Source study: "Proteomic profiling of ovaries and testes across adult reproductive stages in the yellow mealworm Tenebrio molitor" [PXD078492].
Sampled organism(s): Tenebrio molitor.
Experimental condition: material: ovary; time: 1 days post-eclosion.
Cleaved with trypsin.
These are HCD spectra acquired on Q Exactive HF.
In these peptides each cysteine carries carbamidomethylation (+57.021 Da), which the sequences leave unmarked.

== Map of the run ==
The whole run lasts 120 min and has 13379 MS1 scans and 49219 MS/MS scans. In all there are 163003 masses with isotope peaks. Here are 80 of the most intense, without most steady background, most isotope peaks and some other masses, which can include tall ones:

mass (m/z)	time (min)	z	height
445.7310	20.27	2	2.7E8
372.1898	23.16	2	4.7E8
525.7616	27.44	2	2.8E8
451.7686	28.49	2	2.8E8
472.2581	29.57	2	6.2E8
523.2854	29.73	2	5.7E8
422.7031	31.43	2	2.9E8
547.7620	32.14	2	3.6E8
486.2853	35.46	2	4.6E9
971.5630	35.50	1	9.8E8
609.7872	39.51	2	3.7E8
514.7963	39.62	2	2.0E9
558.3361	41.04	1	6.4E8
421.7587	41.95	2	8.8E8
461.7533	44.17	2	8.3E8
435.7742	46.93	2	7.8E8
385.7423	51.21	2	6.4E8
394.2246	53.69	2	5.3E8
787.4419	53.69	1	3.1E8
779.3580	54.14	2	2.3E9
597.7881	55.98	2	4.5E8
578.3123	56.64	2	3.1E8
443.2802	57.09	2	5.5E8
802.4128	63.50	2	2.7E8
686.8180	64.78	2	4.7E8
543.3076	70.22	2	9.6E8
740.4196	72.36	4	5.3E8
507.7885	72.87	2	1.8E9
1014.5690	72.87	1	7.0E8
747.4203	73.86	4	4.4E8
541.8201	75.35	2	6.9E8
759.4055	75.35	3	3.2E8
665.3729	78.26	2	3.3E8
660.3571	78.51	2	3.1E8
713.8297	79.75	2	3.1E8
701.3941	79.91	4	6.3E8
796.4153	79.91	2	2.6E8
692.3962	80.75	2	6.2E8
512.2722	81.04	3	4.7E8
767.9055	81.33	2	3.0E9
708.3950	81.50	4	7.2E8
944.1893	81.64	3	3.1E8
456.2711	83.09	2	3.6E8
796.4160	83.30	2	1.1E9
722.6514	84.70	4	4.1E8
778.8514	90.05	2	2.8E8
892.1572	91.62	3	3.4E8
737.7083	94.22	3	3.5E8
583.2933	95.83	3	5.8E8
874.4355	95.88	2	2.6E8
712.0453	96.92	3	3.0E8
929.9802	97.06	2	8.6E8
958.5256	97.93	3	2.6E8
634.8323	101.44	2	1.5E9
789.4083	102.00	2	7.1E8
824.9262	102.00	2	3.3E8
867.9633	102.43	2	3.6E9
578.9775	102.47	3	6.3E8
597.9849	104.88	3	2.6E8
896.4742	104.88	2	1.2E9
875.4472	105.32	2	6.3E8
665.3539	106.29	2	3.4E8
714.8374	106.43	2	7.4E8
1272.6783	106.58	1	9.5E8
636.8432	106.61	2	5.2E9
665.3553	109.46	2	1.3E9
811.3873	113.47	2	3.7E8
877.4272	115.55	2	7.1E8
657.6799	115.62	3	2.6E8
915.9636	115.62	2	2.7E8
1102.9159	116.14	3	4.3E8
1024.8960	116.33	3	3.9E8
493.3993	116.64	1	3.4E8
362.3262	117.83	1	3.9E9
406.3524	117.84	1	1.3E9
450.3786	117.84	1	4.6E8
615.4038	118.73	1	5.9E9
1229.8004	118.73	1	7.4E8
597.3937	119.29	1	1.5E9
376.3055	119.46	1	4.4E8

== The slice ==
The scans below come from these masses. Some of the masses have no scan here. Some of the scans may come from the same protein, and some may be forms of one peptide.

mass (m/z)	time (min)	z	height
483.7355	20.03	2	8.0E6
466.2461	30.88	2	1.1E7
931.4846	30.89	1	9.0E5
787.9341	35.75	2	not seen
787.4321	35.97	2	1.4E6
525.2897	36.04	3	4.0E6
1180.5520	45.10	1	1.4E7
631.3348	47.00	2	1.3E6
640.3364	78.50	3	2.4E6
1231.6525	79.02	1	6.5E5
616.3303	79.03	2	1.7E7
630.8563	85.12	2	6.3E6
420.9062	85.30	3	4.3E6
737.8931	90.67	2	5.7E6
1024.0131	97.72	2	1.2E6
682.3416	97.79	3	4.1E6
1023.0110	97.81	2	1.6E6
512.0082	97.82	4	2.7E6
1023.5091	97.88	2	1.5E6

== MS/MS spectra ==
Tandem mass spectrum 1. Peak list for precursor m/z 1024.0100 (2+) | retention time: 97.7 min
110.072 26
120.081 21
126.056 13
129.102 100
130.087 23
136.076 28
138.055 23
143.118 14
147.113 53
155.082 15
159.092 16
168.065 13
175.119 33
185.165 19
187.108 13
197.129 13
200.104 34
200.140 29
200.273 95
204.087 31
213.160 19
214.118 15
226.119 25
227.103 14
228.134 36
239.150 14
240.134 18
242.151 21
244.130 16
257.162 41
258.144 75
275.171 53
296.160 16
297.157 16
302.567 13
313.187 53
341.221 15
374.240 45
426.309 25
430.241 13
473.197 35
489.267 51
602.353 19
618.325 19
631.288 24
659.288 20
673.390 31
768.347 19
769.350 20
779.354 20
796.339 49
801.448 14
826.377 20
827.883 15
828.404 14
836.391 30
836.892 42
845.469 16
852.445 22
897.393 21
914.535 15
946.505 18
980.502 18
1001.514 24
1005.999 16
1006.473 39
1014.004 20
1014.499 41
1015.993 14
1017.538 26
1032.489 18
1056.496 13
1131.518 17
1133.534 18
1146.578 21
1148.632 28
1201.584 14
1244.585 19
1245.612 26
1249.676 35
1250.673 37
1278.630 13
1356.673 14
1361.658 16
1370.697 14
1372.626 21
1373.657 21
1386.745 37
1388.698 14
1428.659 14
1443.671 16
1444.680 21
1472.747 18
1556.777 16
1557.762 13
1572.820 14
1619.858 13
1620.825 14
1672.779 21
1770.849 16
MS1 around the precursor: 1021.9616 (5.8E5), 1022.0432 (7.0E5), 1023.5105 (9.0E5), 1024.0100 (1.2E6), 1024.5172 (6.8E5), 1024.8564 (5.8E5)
Proposed sequence: DKNDWHTSFLQALDVQK picked at isotope +2
Conf.: very high, 99%
Alternative assignments: none close
Source protein: Paramyosin (GEV33_012666, A0A8J6L7Z8)
Matched peaks: 110.07 immonium H, 120.08 immonium F, 129.10 y1-H2O, 130.09 y1-NH3, 147.11 y1, 159.09 immonium W, 226.12 b2-H2O, 227.10 b2-NH3, 244.13 b2, 257.16 y2-H2O, 258.14 y2-NH3, 275.17 y2, 313.19 LQA internal, 374.24 y3, 473.20 b4, 489.27 y4, 602.35 y5, 631.29 a5, 659.29 b5, 673.39 y6, 768.35 a6, 769.35 a6 iso1, 796.34 b6, 801.45 y7, 827.88 b14-NH3^2, 836.39 b14^2, 836.89 b14^2 iso1, 897.39 b7, 914.54 y8, 1014.00 parent-H2O^2, 1014.50 parent-NH3^2, 1148.63 y10, 1244.59 b10, 1249.68 y11, 1250.67 y11 iso1, 1372.63 b11, 1386.75 y12, 1443.67 b12, 1444.68 b12 iso1, 1572.82 y13, 1770.85 b15

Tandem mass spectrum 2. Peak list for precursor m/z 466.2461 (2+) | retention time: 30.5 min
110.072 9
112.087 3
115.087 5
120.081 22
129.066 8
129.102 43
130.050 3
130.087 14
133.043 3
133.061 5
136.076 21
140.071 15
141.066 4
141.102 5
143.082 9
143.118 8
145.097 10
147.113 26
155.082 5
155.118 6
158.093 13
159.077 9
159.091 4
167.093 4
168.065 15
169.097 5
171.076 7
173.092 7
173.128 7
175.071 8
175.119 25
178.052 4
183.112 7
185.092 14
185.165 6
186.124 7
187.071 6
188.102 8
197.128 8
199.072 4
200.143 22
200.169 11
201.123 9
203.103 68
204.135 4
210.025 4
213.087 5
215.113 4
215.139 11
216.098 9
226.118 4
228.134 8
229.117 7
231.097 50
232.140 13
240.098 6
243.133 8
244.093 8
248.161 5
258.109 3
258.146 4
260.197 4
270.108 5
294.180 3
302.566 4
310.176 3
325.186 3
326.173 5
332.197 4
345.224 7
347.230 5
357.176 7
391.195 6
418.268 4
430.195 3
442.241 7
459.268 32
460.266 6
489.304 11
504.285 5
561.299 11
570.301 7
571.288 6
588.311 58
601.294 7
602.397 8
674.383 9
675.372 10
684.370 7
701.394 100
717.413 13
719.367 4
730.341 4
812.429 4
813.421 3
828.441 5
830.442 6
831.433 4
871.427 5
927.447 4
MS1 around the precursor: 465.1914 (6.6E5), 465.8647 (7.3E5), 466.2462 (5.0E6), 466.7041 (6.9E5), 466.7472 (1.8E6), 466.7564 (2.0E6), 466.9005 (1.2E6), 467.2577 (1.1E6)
Proposed sequence: TEIENLGR
Conf.: very high, 99%
Alternative assignments: none close
Source protein: Paramyosin (GEV33_012666, A0A8J6L7Z8)
Matched peaks: 112.09 immonium R-NH3, 158.09 y1-NH3, 175.12 y1, 203.10 a2, 213.09 b2-H2O, 215.11 y2-NH3, 215.14 EI-CO internal, 216.10 EN-CO internal, 228.13 NL internal, 231.10 b2, 232.14 y2, 243.13 EI internal, 244.09 EN internal, 326.17 b3-H2O, 345.22 y3, 357.18 IEN internal, 442.24 y4-NH3, 459.27 y4, 570.30 y5-H2O, 571.29 y5-NH3, 588.31 y5, 684.37 y6-NH3, 701.39 y6, 812.43 y7-H2O, 830.44 y7

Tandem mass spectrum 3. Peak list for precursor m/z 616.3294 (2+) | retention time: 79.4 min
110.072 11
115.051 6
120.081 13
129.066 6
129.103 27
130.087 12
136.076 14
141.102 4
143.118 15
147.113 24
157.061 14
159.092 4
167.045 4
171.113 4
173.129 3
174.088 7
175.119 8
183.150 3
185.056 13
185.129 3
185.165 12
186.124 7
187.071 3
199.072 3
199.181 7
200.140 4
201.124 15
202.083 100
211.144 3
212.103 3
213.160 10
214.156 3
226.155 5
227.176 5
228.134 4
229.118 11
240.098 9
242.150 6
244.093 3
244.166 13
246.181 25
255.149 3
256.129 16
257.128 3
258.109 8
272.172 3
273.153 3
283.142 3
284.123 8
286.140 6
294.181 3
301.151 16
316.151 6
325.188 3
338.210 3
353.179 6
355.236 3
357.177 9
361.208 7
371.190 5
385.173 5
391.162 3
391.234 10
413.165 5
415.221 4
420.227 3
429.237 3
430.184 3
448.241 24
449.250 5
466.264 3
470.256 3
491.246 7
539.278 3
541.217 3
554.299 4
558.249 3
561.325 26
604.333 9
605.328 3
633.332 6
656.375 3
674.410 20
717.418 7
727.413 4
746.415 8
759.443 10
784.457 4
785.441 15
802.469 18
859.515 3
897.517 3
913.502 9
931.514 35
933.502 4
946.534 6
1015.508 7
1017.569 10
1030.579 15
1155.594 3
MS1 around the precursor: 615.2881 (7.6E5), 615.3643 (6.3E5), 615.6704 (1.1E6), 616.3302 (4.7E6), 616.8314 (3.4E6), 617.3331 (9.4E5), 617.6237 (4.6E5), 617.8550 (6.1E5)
Proposed sequence: SNVEQILSDVK
Conf.: very high, 99%
Alternative assignments: none close
Source protein: Paramyosin (GEV33_012666, A0A8J6L7Z8)
Matched peaks: 129.10 y1-H2O, 130.09 y1-NH3, 147.11 y1, 173.13 LS-CO internal, 174.09 a2, 185.06 b2-NH3, 199.18 IL-CO internal, 201.12 LS internal, 202.08 b2, 214.16 QI-CO internal, 227.18 IL internal, 229.12 VE internal, 240.10 EQ-H2O internal, 242.15 QI internal, 246.18 y2, 258.11 EQ internal, 273.15 a3, 283.14 b3-H2O, 284.12 b3-NH3, 301.15 b3, 316.15 LSD internal, 355.24 QIL internal, 357.18 VEQ internal, 361.21 y3, 413.17 b4-NH3, 415.22 LSDV internal, 429.24 ILSD internal, 448.24 y4, 466.26 y8^2, 558.25 b5, 561.33 y5, 674.41 y6, 784.46 y7-H2O, 785.44 y7-NH3, 802.47 y7, 913.50 y8-H2O, 931.51 y8, 1030.58 y9

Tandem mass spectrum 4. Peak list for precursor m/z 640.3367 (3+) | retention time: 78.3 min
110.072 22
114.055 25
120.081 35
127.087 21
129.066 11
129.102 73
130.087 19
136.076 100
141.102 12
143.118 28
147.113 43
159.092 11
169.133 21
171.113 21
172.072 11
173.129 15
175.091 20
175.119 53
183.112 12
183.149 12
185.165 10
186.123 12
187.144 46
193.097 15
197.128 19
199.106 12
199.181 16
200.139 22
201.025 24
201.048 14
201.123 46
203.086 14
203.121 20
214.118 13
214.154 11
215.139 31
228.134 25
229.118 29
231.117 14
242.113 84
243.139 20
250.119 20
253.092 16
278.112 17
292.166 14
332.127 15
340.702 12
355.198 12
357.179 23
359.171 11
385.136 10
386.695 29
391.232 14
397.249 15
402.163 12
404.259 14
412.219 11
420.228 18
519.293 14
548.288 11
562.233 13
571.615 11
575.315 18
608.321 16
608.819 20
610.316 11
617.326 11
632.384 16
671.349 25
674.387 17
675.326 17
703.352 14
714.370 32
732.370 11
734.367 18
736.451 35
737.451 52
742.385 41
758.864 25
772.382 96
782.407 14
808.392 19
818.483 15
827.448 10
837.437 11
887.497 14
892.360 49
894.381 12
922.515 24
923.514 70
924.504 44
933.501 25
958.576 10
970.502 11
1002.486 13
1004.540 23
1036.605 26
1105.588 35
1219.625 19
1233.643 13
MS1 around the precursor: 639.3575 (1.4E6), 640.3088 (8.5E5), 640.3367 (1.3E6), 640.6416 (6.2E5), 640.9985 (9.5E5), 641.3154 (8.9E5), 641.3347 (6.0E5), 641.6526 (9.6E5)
Proposed sequence: VEQVMVQTADSVLDTKR
Conf.: very high, 99%
Alternative assignments: none close
Source protein: Paramyosin (GEV33_012666, A0A8J6L7Z8)
Matched peaks: 175.12 y1, 201.12 a2, 229.12 b2, 357.18 b3, 404.26 y3, 519.29 y4, 608.32 y11-H2O^2, 608.82 y11-NH3^2, 617.33 y11^2, 632.38 y5, 732.37 y13^2, 818.48 y7, 837.44 y15-NH3^2, 933.50 y8, 1004.54 y9, 1105.59 y10, 1233.64 y11

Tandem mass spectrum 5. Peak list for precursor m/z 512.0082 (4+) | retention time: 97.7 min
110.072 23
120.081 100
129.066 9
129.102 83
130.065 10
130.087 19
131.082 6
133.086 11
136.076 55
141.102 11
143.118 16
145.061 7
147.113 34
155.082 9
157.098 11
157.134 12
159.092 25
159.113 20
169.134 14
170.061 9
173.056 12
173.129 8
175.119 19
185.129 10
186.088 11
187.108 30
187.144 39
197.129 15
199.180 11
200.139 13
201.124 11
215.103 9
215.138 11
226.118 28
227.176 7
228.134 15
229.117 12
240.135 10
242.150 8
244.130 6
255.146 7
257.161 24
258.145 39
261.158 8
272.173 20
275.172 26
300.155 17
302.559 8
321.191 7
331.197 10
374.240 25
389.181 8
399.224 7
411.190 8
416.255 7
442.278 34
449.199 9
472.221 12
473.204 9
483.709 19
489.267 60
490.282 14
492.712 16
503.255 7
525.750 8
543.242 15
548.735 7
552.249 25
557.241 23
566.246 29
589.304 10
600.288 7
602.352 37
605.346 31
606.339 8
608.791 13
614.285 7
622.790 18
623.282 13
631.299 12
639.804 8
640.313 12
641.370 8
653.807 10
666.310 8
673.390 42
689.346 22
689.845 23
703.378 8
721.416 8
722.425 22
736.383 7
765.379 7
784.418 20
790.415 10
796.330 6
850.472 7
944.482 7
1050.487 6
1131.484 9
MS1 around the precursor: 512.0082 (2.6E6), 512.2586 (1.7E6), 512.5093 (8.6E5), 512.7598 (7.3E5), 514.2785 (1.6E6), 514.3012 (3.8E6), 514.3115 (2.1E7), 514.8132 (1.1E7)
Proposed sequence: DKNDWHTSFLQALDVQK
Conf.: very high, 99%
Alternative assignments: none close
Source protein: Paramyosin (GEV33_012666, A0A8J6L7Z8)
Matched peaks: 110.07 immonium H, 120.08 immonium F, 129.10 y1-H2O, 130.09 y1-NH3, 147.11 y1, 159.09 immonium W, 226.12 b2-H2O, 244.13 b2, 257.16 y2-H2O, 258.15 y2-NH3, 275.17 y2, 300.16 ALD internal, 374.24 y3, 399.22 ALDV internal, 449.20 b7^2, 473.20 b4, 483.71 b8-H2O^2, 489.27 y4, 492.71 b8^2, 557.24 b9-H2O^2, 566.25 b9^2, 602.35 y5, 622.79 b10^2, 673.39 y6, 784.42 y7-NH3, 796.33 b6, 1131.48 b9

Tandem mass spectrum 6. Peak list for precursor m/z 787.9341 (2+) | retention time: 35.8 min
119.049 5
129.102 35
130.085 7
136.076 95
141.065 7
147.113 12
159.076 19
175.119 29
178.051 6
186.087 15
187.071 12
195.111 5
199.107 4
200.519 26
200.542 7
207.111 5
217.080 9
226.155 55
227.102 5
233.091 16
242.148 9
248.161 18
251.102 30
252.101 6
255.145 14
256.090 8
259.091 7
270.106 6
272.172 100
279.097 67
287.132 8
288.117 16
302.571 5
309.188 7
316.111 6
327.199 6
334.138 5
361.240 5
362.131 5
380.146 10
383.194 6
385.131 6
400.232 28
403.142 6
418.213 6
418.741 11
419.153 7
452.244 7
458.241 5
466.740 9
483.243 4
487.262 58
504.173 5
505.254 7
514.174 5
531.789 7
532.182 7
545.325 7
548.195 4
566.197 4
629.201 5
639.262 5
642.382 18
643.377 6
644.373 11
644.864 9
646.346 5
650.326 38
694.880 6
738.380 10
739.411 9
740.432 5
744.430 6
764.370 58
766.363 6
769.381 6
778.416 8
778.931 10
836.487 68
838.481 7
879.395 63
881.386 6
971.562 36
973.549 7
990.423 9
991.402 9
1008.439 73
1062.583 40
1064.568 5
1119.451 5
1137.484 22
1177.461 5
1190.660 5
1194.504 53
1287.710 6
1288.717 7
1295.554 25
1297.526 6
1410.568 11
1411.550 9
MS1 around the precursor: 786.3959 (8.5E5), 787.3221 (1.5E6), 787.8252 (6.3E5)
Proposed sequence: ANTPKPEPPPPSITK picked at isotope +1
Conf.: very high, 99%
Alternative assignments: none close
Source protein: Paramyosin (GEV33_012666, A0A8J6L7Z8)
Matched peaks: 129.10 y1-H2O, 130.09 y1-NH3, 147.11 y1, 186.09 b2, 248.16 y2, 270.11 b3-NH3, 287.13 b3, 361.24 y3, 418.21 b8^2, 418.74 y8^2, 458.24 b9-NH3^2, 466.74 b9^2, 531.79 y10^2, 545.33 y5, 642.38 y6, 644.37 y12^2, 694.88 y13^2, 738.38 b7, 778.42 parent-H2O^2, 778.93 parent-NH3^2, 836.49 y8, 1062.58 y10, 1190.66 y11, 1287.71 y12, 1288.72 y12 iso1

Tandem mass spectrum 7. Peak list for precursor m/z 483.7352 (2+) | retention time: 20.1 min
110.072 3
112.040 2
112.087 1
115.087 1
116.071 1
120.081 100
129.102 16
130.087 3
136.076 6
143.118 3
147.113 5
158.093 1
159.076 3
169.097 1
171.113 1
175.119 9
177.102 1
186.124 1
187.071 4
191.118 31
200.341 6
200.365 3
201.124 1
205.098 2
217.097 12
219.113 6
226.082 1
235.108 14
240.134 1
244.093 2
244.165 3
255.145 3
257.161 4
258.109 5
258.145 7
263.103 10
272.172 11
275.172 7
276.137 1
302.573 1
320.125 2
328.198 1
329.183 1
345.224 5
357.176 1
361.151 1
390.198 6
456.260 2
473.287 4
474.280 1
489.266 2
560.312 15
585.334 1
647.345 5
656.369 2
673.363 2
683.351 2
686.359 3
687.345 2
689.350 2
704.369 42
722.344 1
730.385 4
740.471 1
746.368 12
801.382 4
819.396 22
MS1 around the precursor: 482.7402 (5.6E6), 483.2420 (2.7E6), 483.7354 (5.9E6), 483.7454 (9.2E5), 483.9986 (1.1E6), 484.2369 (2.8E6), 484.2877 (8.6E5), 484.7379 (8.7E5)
Proposed sequence: FDGSSQGIR
Conf.: very high, 99%
Alternative assignments: none close
Source protein: Paramyosin (GEV33_012666, A0A8J6L7Z8)
Matched peaks: 112.09 immonium R-NH3, 120.08 immonium F, 143.12 GI-CO internal, 158.09 y1-NH3, 171.11 GI internal, 175.12 y1, 235.11 a2, 263.10 b2, 320.13 b3, 328.20 y3-NH3, 345.22 y3, 456.26 y4-NH3, 473.29 y4, 560.31 y5, 647.35 y6, 686.36 y7-H2O, 687.35 y7-NH3, 704.37 y7, 801.38 y8-H2O, 819.40 y8

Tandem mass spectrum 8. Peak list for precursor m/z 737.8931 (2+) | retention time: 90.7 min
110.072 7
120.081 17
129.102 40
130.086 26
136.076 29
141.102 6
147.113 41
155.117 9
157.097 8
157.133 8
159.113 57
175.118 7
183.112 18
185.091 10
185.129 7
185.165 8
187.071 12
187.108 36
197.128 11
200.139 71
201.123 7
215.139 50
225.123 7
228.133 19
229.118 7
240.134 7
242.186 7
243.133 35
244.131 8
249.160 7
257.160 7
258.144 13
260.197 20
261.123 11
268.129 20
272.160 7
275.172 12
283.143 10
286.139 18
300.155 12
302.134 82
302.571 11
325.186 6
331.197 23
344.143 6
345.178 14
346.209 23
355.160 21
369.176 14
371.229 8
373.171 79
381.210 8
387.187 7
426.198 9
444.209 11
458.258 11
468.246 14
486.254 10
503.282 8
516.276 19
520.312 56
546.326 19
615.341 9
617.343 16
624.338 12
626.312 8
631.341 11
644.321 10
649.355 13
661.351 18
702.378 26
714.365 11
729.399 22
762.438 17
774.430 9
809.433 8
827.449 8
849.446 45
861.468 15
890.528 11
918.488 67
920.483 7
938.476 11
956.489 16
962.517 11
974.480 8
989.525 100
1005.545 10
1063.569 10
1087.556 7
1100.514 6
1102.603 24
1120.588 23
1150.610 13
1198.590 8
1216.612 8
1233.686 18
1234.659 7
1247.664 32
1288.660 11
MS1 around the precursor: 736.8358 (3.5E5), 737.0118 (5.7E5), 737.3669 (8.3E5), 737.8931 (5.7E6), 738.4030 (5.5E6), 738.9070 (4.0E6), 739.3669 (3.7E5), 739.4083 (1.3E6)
Proposed sequence: SVDAIAGSIDSLAQK
Conf.: very high, 99%
Alternative assignments: none close
Source protein: Paramyosin (GEV33_012666, A0A8J6L7Z8)
Matched peaks: 129.10 y1-H2O, 130.09 y1-NH3, 147.11 y1, 159.11 a2, 187.11 b2, 257.16 y2-H2O, 258.14 y2-NH3, 272.16 SLA internal, 275.17 y2, 286.14 VDA internal, 300.16 DAI internal, 302.13 b3, 345.18 a4, 346.21 y3, 355.16 b4-H2O, 373.17 b4, 387.19 DSLA internal, 458.26 a5, 468.25 b5-H2O, 486.25 b5, 546.33 y5, 644.32 y6-NH3, 661.35 y6, 774.43 y7, 861.47 y8, 918.49 y9, 989.53 y10, 1102.60 y11

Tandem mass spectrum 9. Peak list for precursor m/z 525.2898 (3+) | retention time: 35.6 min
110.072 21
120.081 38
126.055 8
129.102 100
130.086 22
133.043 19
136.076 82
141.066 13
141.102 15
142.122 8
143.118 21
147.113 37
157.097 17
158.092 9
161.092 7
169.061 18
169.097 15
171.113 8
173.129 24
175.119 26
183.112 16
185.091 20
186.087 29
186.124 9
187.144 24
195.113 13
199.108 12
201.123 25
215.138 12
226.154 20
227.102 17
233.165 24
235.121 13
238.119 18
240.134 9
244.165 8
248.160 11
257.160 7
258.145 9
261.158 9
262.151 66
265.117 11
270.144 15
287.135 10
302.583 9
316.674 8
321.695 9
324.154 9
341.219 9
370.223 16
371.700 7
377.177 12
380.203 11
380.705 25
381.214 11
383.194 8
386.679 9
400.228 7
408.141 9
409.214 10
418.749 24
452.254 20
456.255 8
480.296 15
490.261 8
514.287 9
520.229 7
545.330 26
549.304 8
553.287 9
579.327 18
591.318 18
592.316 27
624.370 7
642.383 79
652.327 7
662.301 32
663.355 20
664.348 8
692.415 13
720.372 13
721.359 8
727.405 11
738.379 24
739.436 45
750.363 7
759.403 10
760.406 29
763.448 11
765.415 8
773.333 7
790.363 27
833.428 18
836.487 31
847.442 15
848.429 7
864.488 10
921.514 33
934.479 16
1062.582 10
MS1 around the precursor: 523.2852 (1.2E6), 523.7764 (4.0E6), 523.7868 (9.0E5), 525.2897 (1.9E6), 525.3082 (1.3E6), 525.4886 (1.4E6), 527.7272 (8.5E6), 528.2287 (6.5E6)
Proposed sequence: ANTPKPEPPPPSITK
Conf.: very high, 99%
Alternative assignments: none close
Source protein: Paramyosin (GEV33_012666, A0A8J6L7Z8)
Matched peaks: 129.10 y1-H2O, 130.09 y1-NH3, 147.11 y1, 158.09 a2, 169.06 b2-NH3, 186.09 b2, 248.16 y2, 287.14 b3, 321.70 y6^2, 324.15 PEP internal, 370.22 y7^2, 409.21 b8-H2O^2, 418.75 y8^2, 452.25 PKPE internal, 545.33 y5, 549.30 PKPEP internal, 624.37 y6-H2O, 642.38 y6, 720.37 b7-H2O, 721.36 b7-NH3, 738.38 b7, 739.44 y7, 836.49 y8, 1062.58 y10

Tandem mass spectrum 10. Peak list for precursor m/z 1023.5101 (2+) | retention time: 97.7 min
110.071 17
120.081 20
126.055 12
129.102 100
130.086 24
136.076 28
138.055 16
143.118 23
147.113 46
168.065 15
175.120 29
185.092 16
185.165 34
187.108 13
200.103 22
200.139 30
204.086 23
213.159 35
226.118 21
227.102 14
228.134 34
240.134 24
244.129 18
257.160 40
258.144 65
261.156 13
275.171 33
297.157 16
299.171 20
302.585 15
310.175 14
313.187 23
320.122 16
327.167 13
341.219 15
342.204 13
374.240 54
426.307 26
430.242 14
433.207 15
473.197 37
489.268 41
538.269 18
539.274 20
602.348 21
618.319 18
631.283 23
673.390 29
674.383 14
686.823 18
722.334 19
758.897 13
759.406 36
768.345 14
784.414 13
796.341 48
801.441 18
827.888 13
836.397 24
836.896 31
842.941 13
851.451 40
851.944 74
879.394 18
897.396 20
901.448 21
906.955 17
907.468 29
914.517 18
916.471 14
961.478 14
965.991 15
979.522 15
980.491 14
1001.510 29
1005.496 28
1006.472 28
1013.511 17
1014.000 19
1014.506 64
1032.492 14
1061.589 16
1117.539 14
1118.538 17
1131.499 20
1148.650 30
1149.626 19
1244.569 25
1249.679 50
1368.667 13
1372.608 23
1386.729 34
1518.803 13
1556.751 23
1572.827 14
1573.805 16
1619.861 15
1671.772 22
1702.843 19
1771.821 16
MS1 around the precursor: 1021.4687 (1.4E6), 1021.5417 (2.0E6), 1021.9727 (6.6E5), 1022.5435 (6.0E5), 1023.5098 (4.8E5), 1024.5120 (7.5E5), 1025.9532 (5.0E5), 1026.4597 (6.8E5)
Proposed sequence: DKNDWHTSFLQALDVQK picked at isotope +1
Conf.: very high, 99%
Alternative assignments: none close
Source protein: Paramyosin (GEV33_012666, A0A8J6L7Z8)
Matched peaks: 110.07 immonium H, 120.08 immonium F, 129.10 y1-H2O, 130.09 y1-NH3, 147.11 y1, 200.10 QA internal, 200.14 VQ-CO internal, 226.12 b2-H2O, 227.10 b2-NH3, 228.13 VQ internal, 244.13 b2, 257.16 y2-H2O, 258.14 y2-NH3, 275.17 y2, 313.19 LQA internal, 374.24 y3, 473.20 b4, 489.27 y4, 602.35 y5, 673.39 y6, 686.82 b11^2, 722.33 b12^2, 768.35 a6, 784.41 y7-NH3, 796.34 b6, 801.44 y7, 827.89 b14-NH3^2, 836.40 b14^2, 836.90 b14^2 iso1, 897.40 b7, 901.45 y15^2, 914.52 y8, 1014.00 parent-H2O^2, 1014.51 parent-NH3^2, 1061.59 y9, 1131.50 b9, 1148.65 y10, 1244.57 b10, 1249.68 y11, 1372.61 b11, 1386.73 y12, 1556.75 b13, 1572.83 y13, 1671.77 b14

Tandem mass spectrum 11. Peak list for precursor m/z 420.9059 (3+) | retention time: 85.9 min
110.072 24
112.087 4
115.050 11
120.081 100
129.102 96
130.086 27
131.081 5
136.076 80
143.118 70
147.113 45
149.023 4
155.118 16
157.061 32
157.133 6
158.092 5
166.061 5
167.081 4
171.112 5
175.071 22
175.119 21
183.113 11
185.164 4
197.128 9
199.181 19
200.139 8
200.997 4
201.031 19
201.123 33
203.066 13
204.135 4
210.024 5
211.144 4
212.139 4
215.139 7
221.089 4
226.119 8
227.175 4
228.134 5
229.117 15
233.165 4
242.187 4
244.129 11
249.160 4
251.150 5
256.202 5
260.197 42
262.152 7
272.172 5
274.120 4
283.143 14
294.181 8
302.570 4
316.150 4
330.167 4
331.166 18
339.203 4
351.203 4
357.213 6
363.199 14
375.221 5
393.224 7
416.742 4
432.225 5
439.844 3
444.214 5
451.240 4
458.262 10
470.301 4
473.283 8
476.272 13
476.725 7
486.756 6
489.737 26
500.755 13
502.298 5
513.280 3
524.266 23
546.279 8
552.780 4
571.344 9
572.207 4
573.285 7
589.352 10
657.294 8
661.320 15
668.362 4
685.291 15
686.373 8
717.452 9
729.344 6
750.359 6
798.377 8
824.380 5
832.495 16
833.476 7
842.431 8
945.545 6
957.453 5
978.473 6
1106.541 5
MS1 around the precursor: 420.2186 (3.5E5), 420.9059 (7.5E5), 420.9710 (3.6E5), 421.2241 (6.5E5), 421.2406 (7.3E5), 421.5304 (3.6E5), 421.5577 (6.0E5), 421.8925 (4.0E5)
Proposed sequence: SDIIDKLTDLK
Conf.: very high, 99%
Alternative assignments: none close
Source protein: Paramyosin (GEV33_012666, A0A8J6L7Z8)
Matched peaks: 129.10 y1-H2O, 130.09 y1-NH3, 147.11 y1, 175.07 a2, 203.07 b2, 242.19 y2-H2O, 260.20 y2, 316.15 b3, 357.21 y3-H2O, 375.22 y3, 393.22 b7^2, 416.74 y7^2, 458.26 y4-H2O, 473.28 y8^2, 476.27 y4, 571.34 y5-H2O, 589.35 y5, 717.45 y6

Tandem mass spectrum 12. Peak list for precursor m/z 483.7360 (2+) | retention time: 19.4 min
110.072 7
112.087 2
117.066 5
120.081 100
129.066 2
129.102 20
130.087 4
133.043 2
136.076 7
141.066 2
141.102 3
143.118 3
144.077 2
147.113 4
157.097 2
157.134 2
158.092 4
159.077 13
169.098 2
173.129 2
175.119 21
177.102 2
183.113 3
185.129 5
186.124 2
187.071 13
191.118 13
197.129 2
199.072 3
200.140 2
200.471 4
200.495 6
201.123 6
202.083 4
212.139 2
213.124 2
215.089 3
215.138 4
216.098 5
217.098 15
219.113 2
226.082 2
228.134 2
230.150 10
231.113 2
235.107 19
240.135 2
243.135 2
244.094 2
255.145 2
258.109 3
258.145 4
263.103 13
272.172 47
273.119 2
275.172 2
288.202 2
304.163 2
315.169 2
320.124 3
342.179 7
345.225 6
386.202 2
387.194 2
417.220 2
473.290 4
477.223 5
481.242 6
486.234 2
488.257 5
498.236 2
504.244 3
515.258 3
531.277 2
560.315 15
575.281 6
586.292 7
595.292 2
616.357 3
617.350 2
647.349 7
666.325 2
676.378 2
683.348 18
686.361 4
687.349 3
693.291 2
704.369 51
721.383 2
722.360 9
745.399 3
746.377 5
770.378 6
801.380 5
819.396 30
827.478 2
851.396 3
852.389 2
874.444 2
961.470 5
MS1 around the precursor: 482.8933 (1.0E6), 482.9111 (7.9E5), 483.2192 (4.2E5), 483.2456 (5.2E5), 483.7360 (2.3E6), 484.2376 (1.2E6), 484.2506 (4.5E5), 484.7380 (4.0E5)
Same precursor as scan 7. Shared peaks include that scan's b2, b3, y1, y3, y5, y6, y7 and y8.
Proposed sequence: FDGSSQGIR
Conf.: very high, 99%
Alternative assignments: none close
Source protein: Paramyosin (GEV33_012666, A0A8J6L7Z8)
Matched peaks: 112.09 immonium R-NH3, 120.08 immonium F, 158.09 y1-NH3, 175.12 y1, 216.10 SQ internal, 235.11 a2, 263.10 b2, 273.12 SQG internal, 288.20 y2, 315.17 y6-H2O^2, 320.12 b3, 345.23 y3, 386.20 SQGI internal, 560.32 y5, 647.35 y6, 686.36 y7-H2O, 687.35 y7-NH3, 704.37 y7, 801.38 y8-H2O, 819.40 y8

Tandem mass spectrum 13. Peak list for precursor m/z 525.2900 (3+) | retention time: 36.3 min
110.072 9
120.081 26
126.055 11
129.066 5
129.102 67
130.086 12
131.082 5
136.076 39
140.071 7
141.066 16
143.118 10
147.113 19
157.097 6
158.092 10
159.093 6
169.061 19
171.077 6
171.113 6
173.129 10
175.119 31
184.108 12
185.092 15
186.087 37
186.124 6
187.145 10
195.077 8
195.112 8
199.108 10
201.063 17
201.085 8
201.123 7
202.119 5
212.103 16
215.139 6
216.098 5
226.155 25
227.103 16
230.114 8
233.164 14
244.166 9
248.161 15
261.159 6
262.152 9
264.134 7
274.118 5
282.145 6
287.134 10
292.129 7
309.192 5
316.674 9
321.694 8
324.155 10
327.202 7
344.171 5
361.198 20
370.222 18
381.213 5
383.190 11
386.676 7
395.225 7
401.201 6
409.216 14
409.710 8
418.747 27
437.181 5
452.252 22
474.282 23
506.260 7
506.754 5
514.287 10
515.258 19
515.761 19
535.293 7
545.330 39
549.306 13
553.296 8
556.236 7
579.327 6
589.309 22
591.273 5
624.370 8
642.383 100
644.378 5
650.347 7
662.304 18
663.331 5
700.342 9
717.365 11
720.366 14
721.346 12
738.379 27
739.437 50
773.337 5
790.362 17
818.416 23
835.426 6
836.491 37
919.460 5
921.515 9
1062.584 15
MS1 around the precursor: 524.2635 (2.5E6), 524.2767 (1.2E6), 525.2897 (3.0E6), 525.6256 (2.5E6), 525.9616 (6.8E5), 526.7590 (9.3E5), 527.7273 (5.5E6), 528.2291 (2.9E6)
Same precursor as scan 9. Recurring here: scan 9's y5, y6, y6^2, y7, y7^2, y8, y8^2 and y10.
Proposed sequence: ANTPKPEPPPPSITK
Conf.: very high, 99%
Alternative assignments: none close
Source protein: Paramyosin (GEV33_012666, A0A8J6L7Z8)
Matched peaks: 129.10 y1-H2O, 130.09 y1-NH3, 147.11 y1, 158.09 a2, 169.06 b2-NH3, 186.09 b2, 248.16 y2, 264.13 PPS-H2O internal, 282.15 PPS internal, 287.13 b3, 309.19 TPK-H2O internal, 321.69 y6^2, 324.16 PEP internal, 327.20 TPK internal, 370.22 y7^2, 409.22 b8-H2O^2, 409.71 b8-NH3^2, 418.75 y8^2, 452.25 PKPE internal, 506.26 b10-H2O^2, 506.75 b10-NH3^2, 545.33 y5, 549.31 PKPEP internal, 624.37 y6-H2O, 642.38 y6, 644.38 y12^2, 720.37 b7-H2O, 721.35 b7-NH3, 738.38 b7, 739.44 y7, 818.42 b8-NH3, 835.43 b8, 836.49 y8, 1062.58 y10
Probable co-eluting peptide: QTTQDIWR [z=2] - 175.12 y1, 230.11 b2, 361.20 y2, 474.28 y3, 589.31 y4, 717.37 y5, 919.46 y7

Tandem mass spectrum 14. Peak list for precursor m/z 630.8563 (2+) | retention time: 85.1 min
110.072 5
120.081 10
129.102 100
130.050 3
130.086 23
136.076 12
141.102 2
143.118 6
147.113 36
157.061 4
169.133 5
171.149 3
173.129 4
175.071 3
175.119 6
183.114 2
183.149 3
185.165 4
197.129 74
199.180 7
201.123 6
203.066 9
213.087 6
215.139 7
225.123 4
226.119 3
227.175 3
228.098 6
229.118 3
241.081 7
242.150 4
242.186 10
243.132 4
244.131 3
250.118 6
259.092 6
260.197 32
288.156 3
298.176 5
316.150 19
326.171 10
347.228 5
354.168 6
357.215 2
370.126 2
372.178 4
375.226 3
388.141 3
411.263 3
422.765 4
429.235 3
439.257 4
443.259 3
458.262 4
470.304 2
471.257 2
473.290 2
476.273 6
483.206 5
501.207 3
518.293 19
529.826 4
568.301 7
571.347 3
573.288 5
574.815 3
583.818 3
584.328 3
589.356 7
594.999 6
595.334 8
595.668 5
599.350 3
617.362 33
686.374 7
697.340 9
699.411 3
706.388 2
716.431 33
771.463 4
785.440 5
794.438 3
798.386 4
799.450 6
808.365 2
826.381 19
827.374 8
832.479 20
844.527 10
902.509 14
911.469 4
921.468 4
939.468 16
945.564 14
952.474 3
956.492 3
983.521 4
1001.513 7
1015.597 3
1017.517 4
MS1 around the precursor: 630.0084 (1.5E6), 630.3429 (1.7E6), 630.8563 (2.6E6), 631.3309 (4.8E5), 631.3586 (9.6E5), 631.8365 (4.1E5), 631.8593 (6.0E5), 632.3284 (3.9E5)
The same neutral mass as scan 11, in a different charge state. The peaks in common include that scan's b2, b3, y1, y2, y3, y4, y5 and y8^2.
Proposed sequence: SDIIDKLTDLK
Conf.: very high, 99%
Alternative assignments: none close
Source protein: Paramyosin (GEV33_012666, A0A8J6L7Z8)
Matched peaks: 129.10 y1-H2O, 130.09 y1-NH3, 147.11 y1, 175.07 a2, 203.07 b2, 242.19 y2-H2O, 260.20 y2, 288.16 a3, 316.15 b3, 357.22 y3-H2O, 375.23 y3, 429.24 b4, 458.26 y4-H2O, 473.29 y8^2, 476.27 y4, 529.83 y9^2, 571.35 y5-H2O, 589.36 y5, 785.44 b7, 832.48 y7, 945.56 y8, 1001.51 b9

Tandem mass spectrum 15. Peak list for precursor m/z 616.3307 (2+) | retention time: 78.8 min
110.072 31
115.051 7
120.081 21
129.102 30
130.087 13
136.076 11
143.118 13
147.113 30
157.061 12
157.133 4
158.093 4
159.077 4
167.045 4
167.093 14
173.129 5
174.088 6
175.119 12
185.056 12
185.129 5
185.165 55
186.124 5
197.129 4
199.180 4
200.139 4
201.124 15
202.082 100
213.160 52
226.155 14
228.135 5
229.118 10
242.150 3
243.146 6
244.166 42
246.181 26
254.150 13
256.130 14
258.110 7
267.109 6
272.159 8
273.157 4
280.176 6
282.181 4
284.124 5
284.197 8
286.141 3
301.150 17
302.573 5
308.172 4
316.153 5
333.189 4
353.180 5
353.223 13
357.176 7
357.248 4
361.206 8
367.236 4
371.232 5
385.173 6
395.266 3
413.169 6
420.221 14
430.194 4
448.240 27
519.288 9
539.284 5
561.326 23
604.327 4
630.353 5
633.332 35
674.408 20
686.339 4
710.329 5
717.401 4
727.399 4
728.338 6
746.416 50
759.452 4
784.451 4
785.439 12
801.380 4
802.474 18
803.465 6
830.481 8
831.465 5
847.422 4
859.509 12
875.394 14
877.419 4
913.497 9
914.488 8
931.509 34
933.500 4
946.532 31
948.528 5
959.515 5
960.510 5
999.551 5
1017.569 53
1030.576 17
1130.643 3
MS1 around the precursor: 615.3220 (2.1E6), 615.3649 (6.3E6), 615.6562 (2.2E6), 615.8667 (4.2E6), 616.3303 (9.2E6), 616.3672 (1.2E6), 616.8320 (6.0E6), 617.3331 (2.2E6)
Same precursor as scan 3. Shared peaks include scan 3's y2, y3, y4, y5, y6, y7, y8 and y9.
Proposed sequence: SNVEQILSDVK
Conf.: very high, 99%
Alternative assignments: none close
Source protein: Paramyosin (GEV33_012666, A0A8J6L7Z8)
Matched peaks: 129.10 y1-H2O, 130.09 y1-NH3, 147.11 y1, 174.09 a2, 185.06 b2-NH3, 202.08 b2, 246.18 y2, 272.16 y5-H2O^2, 273.16 a3, 284.12 b3-NH3, 301.15 b3, 357.18 VEQ internal, 361.21 y3, 413.17 b4-NH3, 430.19 b4, 448.24 y4, 561.33 y5, 674.41 y6, 784.45 y7-H2O, 785.44 y7-NH3, 802.47 y7, 913.50 y8-H2O, 914.49 y8-NH3, 931.51 y8, 1030.58 y9
Probable co-eluting peptide: VLASIINVSTGR [z=2] - 175.12 y1, 213.16 b2, 284.20 b3, 333.19 y3, 420.22 y4, 519.29 y5, 633.33 y6, 746.42 y7, 946.53 y9, 1017.57 y10

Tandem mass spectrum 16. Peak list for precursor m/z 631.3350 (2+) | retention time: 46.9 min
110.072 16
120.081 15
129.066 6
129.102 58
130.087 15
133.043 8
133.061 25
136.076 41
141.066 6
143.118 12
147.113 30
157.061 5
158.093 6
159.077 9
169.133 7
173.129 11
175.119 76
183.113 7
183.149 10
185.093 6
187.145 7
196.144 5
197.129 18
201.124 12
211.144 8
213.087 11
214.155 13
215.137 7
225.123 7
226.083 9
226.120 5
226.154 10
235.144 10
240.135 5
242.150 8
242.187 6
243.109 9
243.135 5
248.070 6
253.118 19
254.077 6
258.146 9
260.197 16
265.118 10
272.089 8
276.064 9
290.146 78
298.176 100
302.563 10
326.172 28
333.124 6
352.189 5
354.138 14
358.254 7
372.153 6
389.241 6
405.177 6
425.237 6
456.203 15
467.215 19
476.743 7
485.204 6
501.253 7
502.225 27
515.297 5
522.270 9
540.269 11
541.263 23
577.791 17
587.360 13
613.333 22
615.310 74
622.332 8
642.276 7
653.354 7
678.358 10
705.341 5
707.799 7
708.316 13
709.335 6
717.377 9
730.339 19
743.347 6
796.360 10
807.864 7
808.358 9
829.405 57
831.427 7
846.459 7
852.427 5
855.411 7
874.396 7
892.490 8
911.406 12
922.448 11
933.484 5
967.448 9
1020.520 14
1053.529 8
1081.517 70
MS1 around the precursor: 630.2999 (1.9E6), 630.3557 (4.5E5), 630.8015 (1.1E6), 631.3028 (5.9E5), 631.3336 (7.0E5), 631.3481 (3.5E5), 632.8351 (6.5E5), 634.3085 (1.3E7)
Proposed sequence: QLSSSEQLLEK
Conf.: moderate, 75%
Alternative assignments: none close
Source protein: Paramyosin (GEV33_012666, A0A8J6L7Z8), if the peptide is right
Matched peaks: 129.10 y1-H2O, 130.09 y1-NH3, 147.11 y1, 214.16 a2, 225.12 b2-NH3, 242.15 b2, 258.15 y2-H2O, 389.24 y3, 622.33 parent-H2O^2, 846.46 y7, 855.41 b8-H2O, 933.48 y8, 1020.52 y9

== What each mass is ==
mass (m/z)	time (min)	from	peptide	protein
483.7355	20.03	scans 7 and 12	FDGSSQGIR	Paramyosin (A0A8J6L7Z8)
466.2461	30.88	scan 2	TEIENLGR	Paramyosin (A0A8J6L7Z8)
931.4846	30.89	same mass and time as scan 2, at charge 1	TEIENLGR	Paramyosin (A0A8J6L7Z8)
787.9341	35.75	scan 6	ANTPKPEPPPPSITK picked at isotope +1	Paramyosin (A0A8J6L7Z8)
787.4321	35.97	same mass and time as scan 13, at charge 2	ANTPKPEPPPPSITK	Paramyosin (A0A8J6L7Z8)
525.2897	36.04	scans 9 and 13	ANTPKPEPPPPSITK	Paramyosin (A0A8J6L7Z8)
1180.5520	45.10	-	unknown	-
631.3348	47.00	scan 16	QLSSSEQLLEK (uncertain)	Paramyosin (A0A8J6L7Z8), if the peptide is right
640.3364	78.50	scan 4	VEQVMVQTADSVLDTKR	Paramyosin (A0A8J6L7Z8)
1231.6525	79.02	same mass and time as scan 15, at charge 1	SNVEQILSDVK	Paramyosin (A0A8J6L7Z8)
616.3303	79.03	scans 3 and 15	SNVEQILSDVK	Paramyosin (A0A8J6L7Z8)
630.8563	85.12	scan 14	SDIIDKLTDLK	Paramyosin (A0A8J6L7Z8)
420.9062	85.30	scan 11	SDIIDKLTDLK	Paramyosin (A0A8J6L7Z8)
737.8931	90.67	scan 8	SVDAIAGSIDSLAQK	Paramyosin (A0A8J6L7Z8)
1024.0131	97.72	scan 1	DKNDWHTSFLQALDVQK picked at isotope +2	Paramyosin (A0A8J6L7Z8)
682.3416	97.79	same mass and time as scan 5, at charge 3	DKNDWHTSFLQALDVQK	Paramyosin (A0A8J6L7Z8)
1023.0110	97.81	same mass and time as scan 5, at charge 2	DKNDWHTSFLQALDVQK	Paramyosin (A0A8J6L7Z8)
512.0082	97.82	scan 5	DKNDWHTSFLQALDVQK	Paramyosin (A0A8J6L7Z8)
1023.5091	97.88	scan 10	DKNDWHTSFLQALDVQK picked at isotope +1	Paramyosin (A0A8J6L7Z8)

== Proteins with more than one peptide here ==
- Scans 1, 2, 3, 4, 5, 6, 7, 8, 9, 10, 11, 12, 13, 14 and 15: 8 peptides of Paramyosin (GEV33_012666, A0A8J6L7Z8). These scans cover residues 133-158, 245-272 and 324-372 of its 544 residues. Scan 16 may belong here too.